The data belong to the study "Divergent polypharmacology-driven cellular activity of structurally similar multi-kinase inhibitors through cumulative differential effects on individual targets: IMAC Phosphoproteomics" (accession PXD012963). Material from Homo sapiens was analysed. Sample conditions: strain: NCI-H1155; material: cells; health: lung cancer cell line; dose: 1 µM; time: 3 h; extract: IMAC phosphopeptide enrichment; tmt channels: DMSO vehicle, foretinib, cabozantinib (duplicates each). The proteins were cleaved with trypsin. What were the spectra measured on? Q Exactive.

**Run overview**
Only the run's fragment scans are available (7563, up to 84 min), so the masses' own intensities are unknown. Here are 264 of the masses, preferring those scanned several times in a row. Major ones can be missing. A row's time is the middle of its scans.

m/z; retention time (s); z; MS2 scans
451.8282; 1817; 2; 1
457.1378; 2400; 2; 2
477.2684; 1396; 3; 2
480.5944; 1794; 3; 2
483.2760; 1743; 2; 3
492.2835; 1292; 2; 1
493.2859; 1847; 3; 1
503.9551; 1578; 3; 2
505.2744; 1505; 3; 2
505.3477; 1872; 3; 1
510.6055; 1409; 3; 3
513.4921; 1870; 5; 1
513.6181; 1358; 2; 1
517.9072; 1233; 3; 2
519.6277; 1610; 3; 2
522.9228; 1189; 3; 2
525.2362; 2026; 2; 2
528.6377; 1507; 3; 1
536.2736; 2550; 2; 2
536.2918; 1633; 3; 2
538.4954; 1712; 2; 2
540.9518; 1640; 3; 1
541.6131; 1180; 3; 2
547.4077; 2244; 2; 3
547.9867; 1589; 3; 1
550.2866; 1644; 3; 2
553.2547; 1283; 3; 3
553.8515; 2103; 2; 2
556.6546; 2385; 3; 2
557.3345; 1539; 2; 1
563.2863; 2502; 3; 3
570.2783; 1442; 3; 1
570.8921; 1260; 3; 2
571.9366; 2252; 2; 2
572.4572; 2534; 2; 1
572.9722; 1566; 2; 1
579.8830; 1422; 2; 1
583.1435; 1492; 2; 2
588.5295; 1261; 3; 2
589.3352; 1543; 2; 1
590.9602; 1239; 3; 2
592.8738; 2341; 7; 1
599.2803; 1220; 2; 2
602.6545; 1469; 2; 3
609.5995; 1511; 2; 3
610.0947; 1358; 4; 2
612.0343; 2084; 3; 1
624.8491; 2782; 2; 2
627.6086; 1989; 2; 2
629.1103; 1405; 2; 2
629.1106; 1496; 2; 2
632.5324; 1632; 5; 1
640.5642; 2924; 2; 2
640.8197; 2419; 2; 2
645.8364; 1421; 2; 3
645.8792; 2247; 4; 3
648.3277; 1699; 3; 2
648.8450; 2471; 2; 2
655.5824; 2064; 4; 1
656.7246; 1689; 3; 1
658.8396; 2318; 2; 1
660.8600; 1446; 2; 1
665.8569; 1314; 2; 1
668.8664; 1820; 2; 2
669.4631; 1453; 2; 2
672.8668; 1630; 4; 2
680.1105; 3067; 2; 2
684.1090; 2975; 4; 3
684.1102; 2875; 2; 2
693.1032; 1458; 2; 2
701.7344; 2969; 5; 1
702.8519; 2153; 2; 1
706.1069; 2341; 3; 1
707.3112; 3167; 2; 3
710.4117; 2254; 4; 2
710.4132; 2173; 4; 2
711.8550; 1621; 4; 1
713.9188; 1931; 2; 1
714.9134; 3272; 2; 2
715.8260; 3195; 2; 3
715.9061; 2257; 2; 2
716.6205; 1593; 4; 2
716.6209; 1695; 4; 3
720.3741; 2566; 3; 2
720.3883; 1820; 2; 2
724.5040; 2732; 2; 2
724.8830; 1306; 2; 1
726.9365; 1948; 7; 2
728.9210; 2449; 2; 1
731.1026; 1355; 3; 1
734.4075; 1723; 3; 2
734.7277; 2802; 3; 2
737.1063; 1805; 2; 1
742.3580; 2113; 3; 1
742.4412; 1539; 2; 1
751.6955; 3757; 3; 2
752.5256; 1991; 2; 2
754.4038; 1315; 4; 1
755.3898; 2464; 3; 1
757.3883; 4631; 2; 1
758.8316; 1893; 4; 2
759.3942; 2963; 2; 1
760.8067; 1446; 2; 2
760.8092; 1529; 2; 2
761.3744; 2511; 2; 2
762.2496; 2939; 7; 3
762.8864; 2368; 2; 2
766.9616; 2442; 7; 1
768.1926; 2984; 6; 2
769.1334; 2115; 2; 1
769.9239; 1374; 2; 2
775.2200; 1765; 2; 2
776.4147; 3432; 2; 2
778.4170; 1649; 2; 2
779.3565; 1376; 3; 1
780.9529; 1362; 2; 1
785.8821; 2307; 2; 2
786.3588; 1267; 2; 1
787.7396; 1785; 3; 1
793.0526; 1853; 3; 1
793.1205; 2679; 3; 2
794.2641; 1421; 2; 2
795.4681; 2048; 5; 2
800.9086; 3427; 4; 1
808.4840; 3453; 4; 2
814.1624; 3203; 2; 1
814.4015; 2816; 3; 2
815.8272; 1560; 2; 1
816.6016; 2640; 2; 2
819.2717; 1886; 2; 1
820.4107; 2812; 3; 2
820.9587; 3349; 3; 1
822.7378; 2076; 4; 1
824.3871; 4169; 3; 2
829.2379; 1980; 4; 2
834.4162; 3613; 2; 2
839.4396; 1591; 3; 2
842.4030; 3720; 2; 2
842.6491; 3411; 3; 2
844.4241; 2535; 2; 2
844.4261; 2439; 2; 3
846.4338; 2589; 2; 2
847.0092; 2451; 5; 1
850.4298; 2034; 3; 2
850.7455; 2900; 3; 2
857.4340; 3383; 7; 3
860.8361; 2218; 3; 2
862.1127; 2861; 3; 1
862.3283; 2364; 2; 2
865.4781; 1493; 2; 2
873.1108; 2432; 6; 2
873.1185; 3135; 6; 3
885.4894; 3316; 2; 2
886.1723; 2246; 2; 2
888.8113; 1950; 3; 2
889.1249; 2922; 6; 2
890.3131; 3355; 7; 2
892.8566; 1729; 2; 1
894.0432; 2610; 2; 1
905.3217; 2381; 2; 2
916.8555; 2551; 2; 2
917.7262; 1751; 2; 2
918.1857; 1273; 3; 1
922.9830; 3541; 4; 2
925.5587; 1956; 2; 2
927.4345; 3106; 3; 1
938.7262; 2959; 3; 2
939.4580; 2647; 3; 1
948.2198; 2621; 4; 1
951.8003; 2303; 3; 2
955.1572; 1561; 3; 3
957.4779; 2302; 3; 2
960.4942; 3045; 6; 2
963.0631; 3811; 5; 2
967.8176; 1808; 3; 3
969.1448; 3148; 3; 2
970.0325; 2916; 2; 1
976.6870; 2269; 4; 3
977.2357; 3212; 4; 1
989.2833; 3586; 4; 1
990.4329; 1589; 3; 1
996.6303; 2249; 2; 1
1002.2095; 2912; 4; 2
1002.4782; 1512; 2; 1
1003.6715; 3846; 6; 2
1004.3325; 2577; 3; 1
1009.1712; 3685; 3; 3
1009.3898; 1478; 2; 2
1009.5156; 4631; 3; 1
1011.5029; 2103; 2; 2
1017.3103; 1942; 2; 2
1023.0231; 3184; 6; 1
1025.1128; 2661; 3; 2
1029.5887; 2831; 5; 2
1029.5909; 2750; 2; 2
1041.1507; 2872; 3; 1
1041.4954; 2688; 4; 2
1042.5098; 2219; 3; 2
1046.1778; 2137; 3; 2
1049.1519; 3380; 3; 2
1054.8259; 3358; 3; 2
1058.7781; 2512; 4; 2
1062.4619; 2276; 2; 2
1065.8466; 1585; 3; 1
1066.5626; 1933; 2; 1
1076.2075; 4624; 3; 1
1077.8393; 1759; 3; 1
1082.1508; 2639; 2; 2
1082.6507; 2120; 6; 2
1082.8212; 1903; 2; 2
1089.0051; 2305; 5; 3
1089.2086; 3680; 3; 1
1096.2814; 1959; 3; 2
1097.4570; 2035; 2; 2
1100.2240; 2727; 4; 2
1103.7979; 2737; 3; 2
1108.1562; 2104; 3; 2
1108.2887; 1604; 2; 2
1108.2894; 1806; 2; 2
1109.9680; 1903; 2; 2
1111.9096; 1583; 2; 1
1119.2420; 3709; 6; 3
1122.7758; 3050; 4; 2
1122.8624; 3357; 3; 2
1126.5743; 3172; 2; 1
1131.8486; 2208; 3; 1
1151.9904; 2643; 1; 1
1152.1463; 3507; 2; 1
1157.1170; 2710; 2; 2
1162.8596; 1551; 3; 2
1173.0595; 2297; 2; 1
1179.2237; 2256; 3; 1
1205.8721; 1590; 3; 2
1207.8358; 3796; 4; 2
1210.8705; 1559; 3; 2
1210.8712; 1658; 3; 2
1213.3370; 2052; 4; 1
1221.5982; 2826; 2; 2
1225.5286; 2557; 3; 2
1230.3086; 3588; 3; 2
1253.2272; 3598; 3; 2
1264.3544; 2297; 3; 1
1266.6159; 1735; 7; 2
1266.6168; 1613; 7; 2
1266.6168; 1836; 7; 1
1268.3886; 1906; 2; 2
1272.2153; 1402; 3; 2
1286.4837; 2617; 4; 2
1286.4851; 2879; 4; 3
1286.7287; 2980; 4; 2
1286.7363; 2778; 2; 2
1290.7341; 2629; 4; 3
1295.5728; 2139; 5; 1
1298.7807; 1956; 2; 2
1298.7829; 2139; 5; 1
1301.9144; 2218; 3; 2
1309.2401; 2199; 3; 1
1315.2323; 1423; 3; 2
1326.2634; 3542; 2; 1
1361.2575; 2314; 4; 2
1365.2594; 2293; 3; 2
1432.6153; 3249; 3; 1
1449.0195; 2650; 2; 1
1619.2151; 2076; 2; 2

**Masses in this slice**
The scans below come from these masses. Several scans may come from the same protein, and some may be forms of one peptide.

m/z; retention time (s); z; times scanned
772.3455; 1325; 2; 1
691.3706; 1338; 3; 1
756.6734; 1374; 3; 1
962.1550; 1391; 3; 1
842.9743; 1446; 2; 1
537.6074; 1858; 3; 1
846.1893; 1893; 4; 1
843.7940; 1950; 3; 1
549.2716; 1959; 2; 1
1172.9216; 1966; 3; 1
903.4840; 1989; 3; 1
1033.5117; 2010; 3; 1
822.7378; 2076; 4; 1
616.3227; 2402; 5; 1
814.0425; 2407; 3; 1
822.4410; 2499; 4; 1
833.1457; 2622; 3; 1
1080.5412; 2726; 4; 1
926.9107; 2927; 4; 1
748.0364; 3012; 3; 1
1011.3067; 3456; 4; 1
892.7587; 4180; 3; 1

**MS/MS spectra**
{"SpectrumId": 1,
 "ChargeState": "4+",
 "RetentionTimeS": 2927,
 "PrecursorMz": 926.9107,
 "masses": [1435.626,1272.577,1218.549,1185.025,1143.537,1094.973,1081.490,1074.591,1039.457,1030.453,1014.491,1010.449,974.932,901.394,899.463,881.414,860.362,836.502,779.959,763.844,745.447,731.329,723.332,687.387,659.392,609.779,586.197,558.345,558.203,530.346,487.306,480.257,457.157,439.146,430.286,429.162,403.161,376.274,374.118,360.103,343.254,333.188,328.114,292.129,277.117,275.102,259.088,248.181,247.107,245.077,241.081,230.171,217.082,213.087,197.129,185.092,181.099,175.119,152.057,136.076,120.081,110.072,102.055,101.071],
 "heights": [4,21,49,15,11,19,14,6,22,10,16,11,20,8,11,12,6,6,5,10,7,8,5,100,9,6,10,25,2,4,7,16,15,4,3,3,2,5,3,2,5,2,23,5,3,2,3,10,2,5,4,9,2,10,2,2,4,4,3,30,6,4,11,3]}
Peaks accounted for: y1 +R (175.119) | y3 +AS (333.188) | y4 +F (480.257) | y8 (881.414) | y9 +E (1010.449) | y10 +A (1081.490) | y11 +H (1218.549) | y11++ (609.779) | b1 +[TMT6plex]-L (343.254) | b2 +S (430.286) | b3 +G (487.306) | b4 +A (558.345) | b5 +E (687.387) | b7 +PD (899.463) | b8 +D (1014.491) | b9 +E (1143.537) | b10 +E (1272.577) | y15-NH3++ (860.362) | a4 (530.346) | a5 (659.392) | int PD-CO (185.092) | int PD (213.087) | int ES (217.082) | int DE (245.077) | int EF (277.117) | int YQ (292.129) | int PDD (328.114) | int DDE (360.103) | int DEE (374.118) | int EPDD (457.157) | int PDDEE (586.197) | imm(Q) (101.071) | imm(E) (102.055) | imm(H) (110.072) | imm(F) (120.081) | imm(Y) (136.076) | cleaved tag (230.171)
Call: [TMT6plex]-LSGAEPDDEEYQEFEEM[Oxidation]LEHAESAQDFASR - 99%

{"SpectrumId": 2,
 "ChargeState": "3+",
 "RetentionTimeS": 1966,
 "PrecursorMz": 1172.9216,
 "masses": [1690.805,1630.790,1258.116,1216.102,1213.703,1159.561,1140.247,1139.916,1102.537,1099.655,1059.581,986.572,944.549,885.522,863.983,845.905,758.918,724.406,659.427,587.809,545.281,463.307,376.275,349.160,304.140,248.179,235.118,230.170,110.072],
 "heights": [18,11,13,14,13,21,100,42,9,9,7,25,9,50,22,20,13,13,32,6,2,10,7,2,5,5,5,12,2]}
Peaks accounted for: y1 +K[TMT6plex] (376.275) | y2 +S (463.307) | y4 +PV (659.427) | y6 +PE (885.522) | y7 +T (986.572) | y8 +I (1099.655) | y9 +N (1213.703) | y11++ +PH (724.406) | b4 (944.549) | b5 +D (1059.581) | b6++ +D (587.809) | b10 (1690.805) | b10++ (845.905) | y12-H3PO4++ (758.918) | y14-H3PO4++ (863.983) | b15-H3PO4++ (1102.537) | b16-H3PO4++ (1159.561) | b17-H3PO4++ (1216.102) | int PH (235.118) | int PHN (349.160) | imm(H) (110.072) | cleaved tag (230.170)
Call: [TMT6plex]-NK[TMT6plex]QDDDLNC[Carbamidomethyl]EPLS[Phospho]PHNITPEPVSK[TMT6plex] via the M+2 peak - 99%

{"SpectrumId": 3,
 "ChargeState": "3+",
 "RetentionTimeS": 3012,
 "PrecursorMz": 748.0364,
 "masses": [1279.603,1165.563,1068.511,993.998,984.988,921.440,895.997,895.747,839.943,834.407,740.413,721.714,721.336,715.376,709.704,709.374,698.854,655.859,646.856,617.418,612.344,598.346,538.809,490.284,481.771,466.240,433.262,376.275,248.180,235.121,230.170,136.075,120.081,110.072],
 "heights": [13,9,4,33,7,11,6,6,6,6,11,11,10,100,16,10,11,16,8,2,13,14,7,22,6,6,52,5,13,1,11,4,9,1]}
Peaks accounted for: y4 (466.240) | b3++ +[TMT6plex]-YK[TMT6plex]D (433.262) | b4++ +N (490.284) | b5++ +P (538.809) | b6++ +F (612.344) | b7++ +S (655.859) | y8-H3PO4 (834.407) | y9-H3PO4 (921.440) | y10-H3PO4 (1068.511) | y11-H3PO4 (1165.563) | y12-H3PO4 (1279.603) | b4-NH3++ (481.771) | b7-H2O++ (646.856) | b11-H3PO4++ (839.943) | parent-H3PO4+++ (715.376) | imm(F) (120.081) | imm(Y) (136.075) | cleaved tag (230.170)
Call: [TMT6plex]-YK[TMT6plex]DNPFSLGES[Phospho]FGSR - 98%

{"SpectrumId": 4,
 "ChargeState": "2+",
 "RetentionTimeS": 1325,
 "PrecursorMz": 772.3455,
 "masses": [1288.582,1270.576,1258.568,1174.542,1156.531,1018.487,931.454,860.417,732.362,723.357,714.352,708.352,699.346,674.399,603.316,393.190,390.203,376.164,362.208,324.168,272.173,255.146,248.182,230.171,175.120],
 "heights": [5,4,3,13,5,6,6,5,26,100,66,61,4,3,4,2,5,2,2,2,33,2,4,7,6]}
Peaks accounted for: y1 +R (175.120) | y2 +P (272.173) | b1 +[TMT6plex]-C[Carbamidomethyl] (390.203) | b4 +GGV (603.316) | b5 +E (732.362) | b6 +Q (860.417) | b7 +A (931.454) | b8 +S (1018.487) | y2-NH3 (255.146) | b5-H2O (714.352) | b10-H3PO4 (1174.542) | a1 (362.208) | parent-H3PO4++ (723.357) | cleaved tag (230.171)
Call: [TMT6plex]-C[Carbamidomethyl]GGVEQASSS[Phospho]PR - 90%; or [TMT6plex]-C[Carbamidomethyl]GGVEQASS[Phospho]SPR - 5%
The peaks do not settle the modification site.

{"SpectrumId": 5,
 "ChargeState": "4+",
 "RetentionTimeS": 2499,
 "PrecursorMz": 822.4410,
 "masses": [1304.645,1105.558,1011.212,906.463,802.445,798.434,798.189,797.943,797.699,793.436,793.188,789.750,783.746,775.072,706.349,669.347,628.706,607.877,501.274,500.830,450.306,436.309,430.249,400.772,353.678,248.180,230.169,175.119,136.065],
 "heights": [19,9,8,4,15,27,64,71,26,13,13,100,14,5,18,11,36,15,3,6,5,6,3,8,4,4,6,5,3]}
Peaks accounted for: y1 +R (175.119) | y6 (706.349) | y6++ (353.678) | y8 +TV (906.463) | y12 (1304.645) | b3++ +[TMT6plex]-K[TMT6plex]VN (400.772) | b4++ +V (450.306) | b5++ +T (500.830) | b7++ +VD (607.877) | cleaved tag (230.169)
Call: [TMT6plex]-K[TMT6plex]VNVTVDYIRPAS[Phospho]PATETVPAFSER via the M+1 peak - 65%; or [TMT6plex]-K[TMT6plex]VNVTVDY[Phospho]IRPASPATETVPAFSER via the M+1 peak - 25%
The peaks do not settle the modification site.

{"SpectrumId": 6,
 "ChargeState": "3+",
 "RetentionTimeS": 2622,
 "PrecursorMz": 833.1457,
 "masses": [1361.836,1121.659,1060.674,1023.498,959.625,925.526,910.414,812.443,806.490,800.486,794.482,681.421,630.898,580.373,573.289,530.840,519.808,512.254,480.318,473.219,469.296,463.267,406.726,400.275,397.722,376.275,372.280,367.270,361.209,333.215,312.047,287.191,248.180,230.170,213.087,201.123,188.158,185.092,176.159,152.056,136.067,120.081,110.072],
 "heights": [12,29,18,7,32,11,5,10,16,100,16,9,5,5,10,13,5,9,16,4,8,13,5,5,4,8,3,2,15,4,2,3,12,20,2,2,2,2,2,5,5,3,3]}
Peaks accounted for: y1 +K[TMT6plex] (376.275) | y2++ +K[TMT6plex] (367.270) | y4 +PE (959.625) | y4++ (480.318) | y5 +T (1060.674) | y5++ (530.840) | y6++ +V (580.373) | y7++ +T (630.898) | y8 +T (1361.836) | y8++ (681.421) | b1 +[TMT6plex]-G (287.191) | b2 +I (400.275) | b6 (910.414) | b7 +L (1023.498) | b3-H3PO4 (469.296) | b6-H3PO4 (812.443) | b7-H3PO4 (925.526) | a2 (372.280) | parent-H3PO4+++ (800.486) | int TV (201.123) | cleaved tag (230.170)
Call: [TMT6plex]-GIS[Phospho]QTNLITTVTPEK[TMT6plex]K[TMT6plex] - 95%; or [TMT6plex]-GISQT[Phospho]NLITTVTPEK[TMT6plex]K[TMT6plex] - 5%
The peaks do not settle the modification site.

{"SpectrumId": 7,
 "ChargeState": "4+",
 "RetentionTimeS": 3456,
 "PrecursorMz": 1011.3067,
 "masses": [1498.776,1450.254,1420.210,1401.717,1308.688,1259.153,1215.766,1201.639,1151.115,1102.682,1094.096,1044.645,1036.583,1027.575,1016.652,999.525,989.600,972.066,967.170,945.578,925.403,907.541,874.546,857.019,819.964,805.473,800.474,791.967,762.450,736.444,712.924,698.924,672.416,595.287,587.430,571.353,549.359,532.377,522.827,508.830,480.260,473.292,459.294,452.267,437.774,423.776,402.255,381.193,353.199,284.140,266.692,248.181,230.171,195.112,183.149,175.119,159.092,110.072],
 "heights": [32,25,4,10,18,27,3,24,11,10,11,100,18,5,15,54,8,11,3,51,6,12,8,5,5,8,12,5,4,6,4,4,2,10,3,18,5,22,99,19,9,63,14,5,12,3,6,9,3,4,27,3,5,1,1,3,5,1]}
Peaks accounted for: y1 +R (175.119) | y2 +K[TMT6plex] (532.377) | y2++ (266.692) | y5 +SAD (805.473) | y7 +AL (989.600) | y8 +L (1102.682) | y9 +I (1215.766) | y10++ +Q (672.416) | y11++ +Q (736.444) | y12++ +Q (800.474) | y13++ +I (857.019) | y14++ +T (907.541) | y15++ +E (972.066) | y16++ +E (1036.583) | y17++ +D (1094.096) | y18++ +N (1151.115) | y19++ +T (1201.639) | y20++ +D (1259.153) | y21++ +V (1308.688) | y22++ +W (1401.717) | y23++ +P (1450.254) | y23+++ (967.170) | y24++ +P (1498.776) | y24+++ (999.525) | b1 +[TMT6plex]-K[TMT6plex] (587.430) | b3++ +SE (402.255) | b4 +A (874.546) | b4++ (437.774) | b5 +A (945.578) | b5++ (473.292) | b6 +V (1044.645) | b6++ (522.827) | b7++ +P (571.353) | b9++ +PW (712.924) | b10++ +V (762.450) | b11++ +D (819.964) | y12-NH3++ (791.967) | y16-H2O++ (1027.575) | a6 (1016.652) | int PP (195.112) | int PW (284.140) | int PPW (381.193) | int VPPW (480.260) | int PPWVD (595.287) | imm(W) (159.092) | cleaved tag (230.171)
Call: [TMT6plex]-K[TMT6plex]SEAAVPPWVDTNDEETIQQQILALSADK[TMT6plex]R via the M+2 peak - 99%

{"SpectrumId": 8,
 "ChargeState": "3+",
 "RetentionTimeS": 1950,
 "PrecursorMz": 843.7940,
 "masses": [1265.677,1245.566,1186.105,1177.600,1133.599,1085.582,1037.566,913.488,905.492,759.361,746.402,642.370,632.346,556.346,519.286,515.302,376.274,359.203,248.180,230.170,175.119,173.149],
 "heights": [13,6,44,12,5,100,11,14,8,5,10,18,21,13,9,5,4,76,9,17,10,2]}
Peaks accounted for: y1 +R (175.119) | y3 +PS (359.203) | y7 (759.361) | y9++ +FK[TMT6plex] (632.346) | y11++ +LD (746.402) | b5 (1037.566) | b5++ (519.286) | b7 +LD (1265.677) | b13++ (1085.582) | cleaved tag (230.170)
Call: [TMT6plex]-DGK[TMT6plex]YDLDFK[TMT6plex]SPTDPSR via the M+1 peak - 90%

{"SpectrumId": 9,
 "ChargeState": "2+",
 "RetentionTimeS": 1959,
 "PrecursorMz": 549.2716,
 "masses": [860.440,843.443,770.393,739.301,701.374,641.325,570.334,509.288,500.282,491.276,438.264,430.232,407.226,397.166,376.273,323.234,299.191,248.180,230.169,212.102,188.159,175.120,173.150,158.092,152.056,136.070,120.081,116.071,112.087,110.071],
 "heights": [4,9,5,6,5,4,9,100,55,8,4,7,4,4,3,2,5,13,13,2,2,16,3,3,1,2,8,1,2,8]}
Peaks accounted for: y1 +R (175.120) | y5 (570.334) | y6 +M (701.374) | b1 +[TMT6plex]-S[Phospho] (397.166) | b4 +MPN (739.301) | y1-NH3 (158.092) | b2-H3PO4 (430.232) | b4-H3PO4 (641.325) | parent-H3PO4++ (500.282) | imm(R-NH3) (112.087) | cleaved tag (230.169)
Call: [TMT6plex]-S[Phospho]MPNLAR - 98%

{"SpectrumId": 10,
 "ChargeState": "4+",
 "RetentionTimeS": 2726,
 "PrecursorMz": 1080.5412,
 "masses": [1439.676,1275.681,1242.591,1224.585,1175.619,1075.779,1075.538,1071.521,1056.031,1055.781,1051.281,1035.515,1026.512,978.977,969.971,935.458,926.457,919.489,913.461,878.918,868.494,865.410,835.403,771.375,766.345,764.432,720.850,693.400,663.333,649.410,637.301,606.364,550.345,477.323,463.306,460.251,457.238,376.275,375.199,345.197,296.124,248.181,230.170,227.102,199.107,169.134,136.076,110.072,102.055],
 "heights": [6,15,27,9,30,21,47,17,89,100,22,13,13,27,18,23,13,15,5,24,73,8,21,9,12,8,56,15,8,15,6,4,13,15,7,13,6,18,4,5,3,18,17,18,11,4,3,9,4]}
Peaks accounted for: y1 +K[TMT6plex] (376.275) | y2 +S (463.306) | y3 +S (550.345) | y4 +V (649.410) | y5 +D (764.432) | y12++ (868.494) | b1 +[TMT6plex]-D (345.197) | b5 (913.461) | b5++ (457.238) | b9++ (663.333) | b10++ +D (720.850) | b11++ +T (771.375) | b12++ +Q (835.403) | b13++ +S (878.918) | b14++ +L (935.458) | b15++ +S (978.977) | b16++ +L (1035.515) | y18-H3PO4++ (1175.619) | y20-H3PO4++ (1275.681) | b14-H2O++ (926.457) | b15-H2O++ (969.971) | b16-H2O++ (1026.512) | b20-H3PO4++ (1242.591) | parent-H2O++++ (1075.538) | parent-NH3++++ (1075.779) | int PE-CO (199.107) | int PE (227.102) | imm(E) (102.055) | cleaved tag (230.170)
Call: [TMT6plex]-DRWPEVSPEDTQSLSLSEES[Phospho]PSK[TMT6plex]ETSLDVSSK[TMT6plex] via the M+2 peak - 90%

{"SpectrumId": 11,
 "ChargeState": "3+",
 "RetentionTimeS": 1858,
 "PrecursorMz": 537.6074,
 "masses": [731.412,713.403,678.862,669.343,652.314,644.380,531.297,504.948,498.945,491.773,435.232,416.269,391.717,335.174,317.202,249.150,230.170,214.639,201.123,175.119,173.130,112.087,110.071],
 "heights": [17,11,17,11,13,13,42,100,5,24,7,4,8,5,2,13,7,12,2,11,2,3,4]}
Peaks accounted for: y1 +R (175.119) | y3++ +PR (214.639) | b1 +[TMT6plex]-S (317.202) | b2 +V (416.269) | b3 +D (531.297) | b4 +I (644.380) | b5 +S (731.412) | y4-H3PO4++ (249.150) | y6-H3PO4 (669.343) | y6-H3PO4++ (335.174) | y7-H3PO4++ (391.717) | y8-H3PO4++ (435.232) | y9-H3PO4++ (491.773) | b5-H2O (713.403) | parent-H3PO4+++ (504.948) | int IS-CO (173.130) | int IS (201.123) | imm(R-NH3) (112.087) | cleaved tag (230.170)
Call: [TMT6plex]-SVDISLGDS[Phospho]PRR - 99%

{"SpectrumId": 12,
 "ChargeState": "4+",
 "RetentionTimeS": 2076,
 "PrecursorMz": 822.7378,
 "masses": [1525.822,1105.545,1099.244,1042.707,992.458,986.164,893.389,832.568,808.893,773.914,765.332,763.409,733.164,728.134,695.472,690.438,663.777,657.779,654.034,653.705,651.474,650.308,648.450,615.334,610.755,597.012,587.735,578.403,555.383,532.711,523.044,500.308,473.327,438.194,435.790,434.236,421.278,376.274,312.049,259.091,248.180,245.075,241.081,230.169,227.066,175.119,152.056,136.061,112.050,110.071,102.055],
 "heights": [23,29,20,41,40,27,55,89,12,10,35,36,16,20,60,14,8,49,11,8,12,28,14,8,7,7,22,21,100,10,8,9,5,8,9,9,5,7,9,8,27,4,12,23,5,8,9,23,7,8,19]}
Peaks accounted for: nothing assigned
Call: none found

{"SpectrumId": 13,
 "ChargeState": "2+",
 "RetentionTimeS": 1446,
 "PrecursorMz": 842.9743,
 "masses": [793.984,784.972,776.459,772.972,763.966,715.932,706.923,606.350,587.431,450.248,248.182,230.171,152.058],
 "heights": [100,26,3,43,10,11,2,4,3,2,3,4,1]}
Peaks accounted for: y3 +FQR (450.248) | y4 +R (606.350) | b1 +[TMT6plex]-K[TMT6plex] (587.431) | b8-H3PO4++ (706.923) | parent-H3PO4++ (793.984) | cleaved tag (230.171)
Call: [TMT6plex]-K[TMT6plex]LS[Phospho]PDRFQR - 99%

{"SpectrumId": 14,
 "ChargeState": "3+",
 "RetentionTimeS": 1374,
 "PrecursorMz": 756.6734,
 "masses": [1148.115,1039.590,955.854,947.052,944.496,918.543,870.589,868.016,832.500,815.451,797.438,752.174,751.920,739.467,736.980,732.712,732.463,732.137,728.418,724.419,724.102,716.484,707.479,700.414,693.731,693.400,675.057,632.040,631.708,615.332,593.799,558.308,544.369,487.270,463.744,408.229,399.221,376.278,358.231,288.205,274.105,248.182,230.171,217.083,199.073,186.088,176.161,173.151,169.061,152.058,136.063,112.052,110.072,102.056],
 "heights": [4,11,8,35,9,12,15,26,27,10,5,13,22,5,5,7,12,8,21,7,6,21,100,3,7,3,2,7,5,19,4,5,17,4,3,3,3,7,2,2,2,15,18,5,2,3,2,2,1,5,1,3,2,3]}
Peaks accounted for: y1 +K[TMT6plex] (376.278) | b1 +[TMT6plex]-Q (358.231) | b4 +RVD (728.418) | b5 +S (815.451) | b5++ (408.229) | b5-H2O (797.438) | b5-H2O++ (399.221) | imm(E) (102.056)
Call: [TMT6plex]-QRVDSDQS[Phospho]S[Phospho]WQEGK[TMT6plex] - 25%

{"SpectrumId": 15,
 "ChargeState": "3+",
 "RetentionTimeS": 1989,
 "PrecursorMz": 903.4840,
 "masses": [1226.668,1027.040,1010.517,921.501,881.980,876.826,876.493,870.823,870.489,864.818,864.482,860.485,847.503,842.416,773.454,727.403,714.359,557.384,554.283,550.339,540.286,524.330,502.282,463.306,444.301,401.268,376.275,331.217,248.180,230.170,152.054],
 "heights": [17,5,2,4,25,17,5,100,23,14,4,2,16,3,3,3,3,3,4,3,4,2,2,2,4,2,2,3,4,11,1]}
Peaks accounted for: y1 +K[TMT6plex] (376.275) | y2 +S (463.306) | y3 +S (550.339) | y6 +PSL (847.503) | b1 +[TMT6plex]-T (331.217) | b2 +L (444.301) | b3 +L (557.384) | b5 +SE (773.454) | b6 +S (860.485) | y16-H3PO4++ (1027.040) | b13-H3PO4++ (881.980) | parent-H3PO4+++ (870.489) | cleaved tag (230.170) | parent-H3PO4+++ 13C (870.823)
Call: [TMT6plex]-TLLSESSSQSSK[TMT6plex]S[Phospho]PSLSSK[TMT6plex] via the M+1 peak - 70%; or [TMT6plex]-TLLSESSS[Phospho]QSSK[TMT6plex]SPSLSSK[TMT6plex] via the M+1 peak - 5%; or [TMT6plex]-TLLSESS[Phospho]SQSSK[TMT6plex]SPSLSSK[TMT6plex] via the M+1 peak - 5%; or [TMT6plex]-TLLSESSSQSS[Phospho]K[TMT6plex]SPSLSSK[TMT6plex] via the M+1 peak - 5%
The peaks do not settle the modification site.

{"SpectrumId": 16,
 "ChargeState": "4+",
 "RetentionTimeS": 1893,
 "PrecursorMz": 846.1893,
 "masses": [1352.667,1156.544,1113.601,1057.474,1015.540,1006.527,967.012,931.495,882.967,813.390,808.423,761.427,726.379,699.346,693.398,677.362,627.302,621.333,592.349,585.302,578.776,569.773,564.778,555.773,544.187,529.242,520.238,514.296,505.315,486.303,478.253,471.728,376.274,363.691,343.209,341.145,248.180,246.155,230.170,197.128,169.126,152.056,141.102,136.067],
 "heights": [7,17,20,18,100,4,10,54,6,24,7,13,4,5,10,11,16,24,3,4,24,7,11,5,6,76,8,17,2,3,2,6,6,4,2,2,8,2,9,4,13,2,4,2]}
Peaks accounted for: y1 +K[TMT6plex] (376.274) | y2 +E (505.315) | y3 +S (592.349) | y4 +T (693.398) | y5 +D (808.423) | y9++ (761.427) | y12++ +AGD (882.967) | y13++ +P (931.495) | y13+++ (621.333) | y14++ +A (967.012) | y15++ +P (1015.540) | y15+++ (677.362) | y17++ +PV (1113.601) | b2 +[TMT6plex]-FH (514.296) | b4 +PD (726.379) | b4++ (363.691) | b6++ +TD (471.728) | b7 +D (1057.474) | b7++ (529.242) | b8 +V (1156.544) | b8++ (578.776) | b9++ +P (627.302) | b10 +V (1352.667) | y15-H2O++ (1006.527) | b7-H2O++ (520.238) | b8-H2O++ (569.773) | a2 (486.303) | int VP (197.128) | int PAGD (341.145) | int PDTDD (544.187) | cleaved tag (230.170)
Call: [TMT6plex]-FHPDTDDVPVPAPAGDQK[TMT6plex]EVDTSEK[TMT6plex] - 99%

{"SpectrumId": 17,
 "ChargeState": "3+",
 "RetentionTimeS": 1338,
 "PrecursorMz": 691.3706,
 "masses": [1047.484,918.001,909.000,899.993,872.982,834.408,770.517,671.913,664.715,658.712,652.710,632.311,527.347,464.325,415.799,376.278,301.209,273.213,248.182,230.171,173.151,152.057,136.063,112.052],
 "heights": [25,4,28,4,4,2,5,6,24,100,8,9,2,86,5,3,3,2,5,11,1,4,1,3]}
Peaks accounted for: y1 +K[TMT6plex] (376.278) | y3++ +PK[TMT6plex] (415.799) | y4++ +P (464.325) | b1 +[TMT6plex]-A (301.209) | b4 +SED (632.311) | b6 +TT (834.408) | y6-H3PO4++ (527.347) | y9-H3PO4++ (671.913) | b9-H3PO4 (1047.484) | a1 (273.213) | parent-H3PO4+++ (658.712) | cleaved tag (230.171)
Call: [TMT6plex]-ASEDTTSGS[Phospho]PPK[TMT6plex]K[TMT6plex] - 98%

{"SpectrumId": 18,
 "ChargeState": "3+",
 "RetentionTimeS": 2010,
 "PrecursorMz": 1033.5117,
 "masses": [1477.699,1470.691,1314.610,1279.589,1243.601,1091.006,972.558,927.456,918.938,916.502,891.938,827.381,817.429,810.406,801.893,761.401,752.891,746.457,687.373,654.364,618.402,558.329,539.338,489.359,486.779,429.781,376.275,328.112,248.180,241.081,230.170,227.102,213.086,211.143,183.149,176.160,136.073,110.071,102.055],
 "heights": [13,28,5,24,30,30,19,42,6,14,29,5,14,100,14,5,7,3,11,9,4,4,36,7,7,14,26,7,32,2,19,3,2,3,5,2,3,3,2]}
Peaks accounted for: y1 +K[TMT6plex] (376.275) | y2 +Y (539.338) | y3 +D (654.364) | y4 +Y (817.429) | y5 +V (916.502) | y8 +PDD (1243.601) | y10 +YA (1477.699) | b3++ +[TMT6plex]-K[TMT6plex]RD (429.781) | b5++ +QE (558.329) | b7++ +EE (687.373) | b8++ +M (752.891) | b9++ +D (810.406) | b10++ +Y (891.938) | b11++ +A (927.456) | b14++ +PDD (1091.006) | b17++ +VYD (1279.589) | b9-NH3++ (801.893) | b11-NH3++ (918.938) | int PD (213.086) | int PDD (328.112) | imm(E) (102.055) | cleaved tag (230.170)
Call: [TMT6plex]-K[TMT6plex]RDQEEEMDYAPDDVYDYK[TMT6plex] via the M+2 peak - 99%

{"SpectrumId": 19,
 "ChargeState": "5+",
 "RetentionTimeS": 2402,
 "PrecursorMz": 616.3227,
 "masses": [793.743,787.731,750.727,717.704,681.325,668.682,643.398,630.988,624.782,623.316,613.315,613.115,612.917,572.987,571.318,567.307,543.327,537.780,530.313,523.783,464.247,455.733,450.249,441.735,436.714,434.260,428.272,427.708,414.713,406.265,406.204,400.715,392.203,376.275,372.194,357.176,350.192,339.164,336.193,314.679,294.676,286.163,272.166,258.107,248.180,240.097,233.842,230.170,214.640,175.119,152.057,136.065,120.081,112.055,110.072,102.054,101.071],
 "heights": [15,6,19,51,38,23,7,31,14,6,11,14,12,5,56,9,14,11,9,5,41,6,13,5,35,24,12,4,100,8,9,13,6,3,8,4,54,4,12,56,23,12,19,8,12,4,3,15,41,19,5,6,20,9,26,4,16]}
Peaks accounted for: y1 +R (175.119) | y3 +PR (428.272) | y3++ (214.640) | y5++ +AE (314.679) | y6++ +D (372.194) | y7++ +E (436.714) | y11++ (624.782) | y12++ +L (681.325) | y15+++ +GK[TMT6plex]D (630.988) | y16+++ +L (668.682) | y17+++ +F (717.704) | y18+++ +V (750.727) | y19+++ +E (793.743) | b2 +[TMT6plex]-GF (434.260) | b3 +H (571.318) | b3++ (286.163) | b4++ +Q (350.192) | b5++ +E (414.713) | b6++ +V (464.247) | b7++ +F (537.780) | b11+++ (572.987) | y7-H2O++ (427.708) | b5-NH3++ (406.204) | b6-NH3++ (455.733) | a2 (406.265) | a3 (543.327) | parent-NH3^5 (612.917) | int QE-H2O (240.097) | int QE (258.107) | int QEV-H2O (339.164) | int QEV (357.176) | int GK[TMT6plex]D (530.313) | int LGK[TMT6plex]D (643.398) | imm(Q) (101.071) | imm(E) (102.054) | imm(H) (110.072) | imm(F) (120.081) | cleaved tag (230.170) | parent-NH3^5 13C (613.115) | parent-NH3^5 13C2 (613.315)
Call: [TMT6plex]-GFHQEVFLGK[TMT6plex]DLGGFDEDAEPRR - 99%

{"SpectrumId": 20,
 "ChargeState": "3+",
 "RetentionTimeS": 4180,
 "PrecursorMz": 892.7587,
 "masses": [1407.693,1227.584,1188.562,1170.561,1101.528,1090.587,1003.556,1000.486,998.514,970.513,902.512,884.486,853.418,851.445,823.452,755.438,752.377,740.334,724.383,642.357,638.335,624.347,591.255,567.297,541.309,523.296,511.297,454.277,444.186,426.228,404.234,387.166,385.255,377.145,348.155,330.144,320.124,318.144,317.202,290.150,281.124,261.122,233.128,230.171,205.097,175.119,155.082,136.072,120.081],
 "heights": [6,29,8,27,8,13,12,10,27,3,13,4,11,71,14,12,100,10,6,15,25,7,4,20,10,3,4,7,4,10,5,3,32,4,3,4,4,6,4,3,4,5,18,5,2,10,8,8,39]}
Peaks accounted for: y1 +R (175.119) | y3 +PI (385.255) | y6 +TSS[Phospho] (740.334) | y7 +L (853.418) | y8 +F (1000.486) | y9 +T (1101.528) | y10 +S (1188.562) | b1 +[TMT6plex]-S (317.202) | b2 +S (404.234) | b3 +Y (567.297) | b4 +A (638.335) | b5 +N (752.377) | b6 +V (851.445) | b7 +F (998.514) | b9 +GD (1170.561) | b10 +G (1227.584) | y4-H3PO4 (454.277) | y5-H3PO4 (541.309) | y6-H3PO4 (642.357) | y7-H3PO4 (755.438) | y8-H3PO4 (902.512) | y9-H3PO4 (1003.556) | y10-H3PO4 (1090.587) | a5 (724.383) | a6 (823.452) | a7 (970.513) | int GP (155.082) | int FG (205.097) | int PY-CO (233.128) | int PY (261.122) | int GPY (318.144) | int FGD (320.124) | int PYS-H2O (330.144) | int PYS (348.155) | int FGDG (377.145) | imm(F) (120.081) | cleaved tag (230.171)
Call: [TMT6plex]-SSYANVFGDGPYSTFLTSS[Phospho]PIR via the M+1 peak - 98%

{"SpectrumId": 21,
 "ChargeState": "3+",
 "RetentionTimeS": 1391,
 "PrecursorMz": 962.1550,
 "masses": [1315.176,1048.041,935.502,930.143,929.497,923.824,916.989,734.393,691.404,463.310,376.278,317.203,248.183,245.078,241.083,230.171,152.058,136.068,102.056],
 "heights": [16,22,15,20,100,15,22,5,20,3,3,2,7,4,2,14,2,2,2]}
Peaks accounted for: y1 +K[TMT6plex] (376.278) | y2 +S (463.310) | y4 +PM (691.404) | b1 +[TMT6plex]-S (317.203) | b5 (734.393) | b13++ (916.989) | parent-H3PO4+++ (929.497) | imm(E) (102.056) | cleaved tag (230.171)
Call: [TMT6plex]-STTSQVTPAEEK[TMT6plex]DGHS[Phospho]PMSK[TMT6plex] - 85%

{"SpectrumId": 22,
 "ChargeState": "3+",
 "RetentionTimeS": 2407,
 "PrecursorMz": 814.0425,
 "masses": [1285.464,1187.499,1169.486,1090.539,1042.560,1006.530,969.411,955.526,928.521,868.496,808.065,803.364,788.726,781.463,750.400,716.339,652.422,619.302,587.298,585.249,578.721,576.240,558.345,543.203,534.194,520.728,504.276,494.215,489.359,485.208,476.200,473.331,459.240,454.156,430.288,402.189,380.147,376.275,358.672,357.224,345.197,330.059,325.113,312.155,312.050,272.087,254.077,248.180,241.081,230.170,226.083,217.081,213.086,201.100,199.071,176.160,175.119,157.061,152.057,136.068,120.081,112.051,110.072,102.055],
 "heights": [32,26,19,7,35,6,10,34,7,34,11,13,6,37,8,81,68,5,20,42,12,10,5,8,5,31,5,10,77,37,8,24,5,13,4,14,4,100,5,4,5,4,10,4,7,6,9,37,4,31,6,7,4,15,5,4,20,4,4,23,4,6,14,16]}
Peaks accounted for: y1 +K[TMT6plex] (376.275) | y2 +I (489.359) | y3 +Y (652.422) | y4 +E (781.463) | y5 +S (868.496) | y6 +S (955.526) | y7 +S (1042.560) | b1 +[TMT6plex]-D (345.197) | b2 +N (459.240) | b3 +Q (587.298) | b4 +E (716.339) | b9 (1285.464) | b9-H3PO4 (1187.499) | int ES-H2O (199.071) | int ES (217.081) | int SEY (380.147) | imm(E) (102.055) | cleaved tag (230.170)
Call: [TMT6plex]-DNQESS[Phospho]DAELSSSEYIK[TMT6plex] - 98%

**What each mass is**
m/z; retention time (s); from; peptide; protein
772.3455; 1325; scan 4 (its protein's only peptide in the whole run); [TMT6plex]-C[Carbamidomethyl]GGVEQASSS[Phospho]PR (site uncertain); ZMYM4 (rests on one peptide)
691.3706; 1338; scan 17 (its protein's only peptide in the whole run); [TMT6plex]-ASEDTTSGS[Phospho]PPK[TMT6plex]K[TMT6plex]; API5 (rests on one peptide)
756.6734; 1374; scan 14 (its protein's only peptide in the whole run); [TMT6plex]-QRVDSDQS[Phospho]S[Phospho]WQEGK[TMT6plex] (only a guess); DNTT, if the peptide is right (rests on one peptide)
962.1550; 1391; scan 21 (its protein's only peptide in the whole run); [TMT6plex]-STTSQVTPAEEK[TMT6plex]DGHS[Phospho]PMSK[TMT6plex]; MAP1A (rests on one peptide)
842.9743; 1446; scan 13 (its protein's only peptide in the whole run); [TMT6plex]-K[TMT6plex]LS[Phospho]PDRFQR; ALPK3 (rests on one peptide)
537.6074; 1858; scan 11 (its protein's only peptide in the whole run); [TMT6plex]-SVDISLGDS[Phospho]PRR; PLEKHA7 (rests on one peptide)
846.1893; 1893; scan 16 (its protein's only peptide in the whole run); [TMT6plex]-FHPDTDDVPVPAPAGDQK[TMT6plex]EVDTSEK[TMT6plex]; NUCB1 (rests on one peptide)
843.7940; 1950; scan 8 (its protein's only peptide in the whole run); [TMT6plex]-DGK[TMT6plex]YDLDFK[TMT6plex]SPTDPSR via the M+1 peak; ENO2 (rests on one peptide)
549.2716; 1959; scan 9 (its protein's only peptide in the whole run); [TMT6plex]-S[Phospho]MPNLAR; SLAIN1 (rests on one peptide)
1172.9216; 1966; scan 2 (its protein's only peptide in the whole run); [TMT6plex]-NK[TMT6plex]QDDDLNC[Carbamidomethyl]EPLS[Phospho]PHNITPEPVSK[TMT6plex] via the M+2 peak; ATF7IP (rests on one peptide)
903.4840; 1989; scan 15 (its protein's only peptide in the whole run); [TMT6plex]-TLLSESSSQSSK[TMT6plex]S[Phospho]PSLSSK[TMT6plex] via the M+1 peak (site uncertain); USP24 (rests on one peptide)
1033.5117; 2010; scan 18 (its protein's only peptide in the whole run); [TMT6plex]-K[TMT6plex]RDQEEEMDYAPDDVYDYK[TMT6plex] via the M+2 peak; PAF1 (rests on one peptide)
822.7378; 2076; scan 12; no label; -
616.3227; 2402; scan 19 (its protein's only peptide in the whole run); [TMT6plex]-GFHQEVFLGK[TMT6plex]DLGGFDEDAEPRR; SDF4 (rests on one peptide)
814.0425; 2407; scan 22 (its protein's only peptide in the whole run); [TMT6plex]-DNQESS[Phospho]DAELSSSEYIK[TMT6plex]; CHAMP1 (rests on one peptide)
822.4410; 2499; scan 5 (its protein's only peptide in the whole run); [TMT6plex]-K[TMT6plex]VNVTVDYIRPAS[Phospho]PATETVPAFSER via the M+1 peak (site uncertain); SND1 (rests on one peptide)
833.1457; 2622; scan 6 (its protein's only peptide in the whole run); [TMT6plex]-GIS[Phospho]QTNLITTVTPEK[TMT6plex]K[TMT6plex] (site uncertain); EPB41L3 (or a close relative) (rests on one peptide)
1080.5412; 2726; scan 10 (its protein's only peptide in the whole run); [TMT6plex]-DRWPEVSPEDTQSLSLSEES[Phospho]PSK[TMT6plex]ETSLDVSSK[TMT6plex] via the M+2 peak; MAP1A (rests on one peptide)
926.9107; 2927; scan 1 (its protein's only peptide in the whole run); [TMT6plex]-LSGAEPDDEEYQEFEEM[Oxidation]LEHAESAQDFASR; VMP1 (rests on one peptide)
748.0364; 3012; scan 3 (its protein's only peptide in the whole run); [TMT6plex]-YK[TMT6plex]DNPFSLGES[Phospho]FGSR; ARFGAP2 (rests on one peptide)
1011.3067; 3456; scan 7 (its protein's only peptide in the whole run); [TMT6plex]-K[TMT6plex]SEAAVPPWVDTNDEETIQQQILALSADK[TMT6plex]R via the M+2 peak; SYAP1 (rests on one peptide)
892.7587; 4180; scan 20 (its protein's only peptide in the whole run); [TMT6plex]-SSYANVFGDGPYSTFLTSS[Phospho]PIR via the M+1 peak; ODF2 (rests on one peptide)

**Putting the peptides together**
- Scans 10 and 21: 2 peptides of Microtubule-associated protein 1A (MAP1A, P78559). These scans cover residues 1184-1215 and 2649-2668 of its 2803 residues.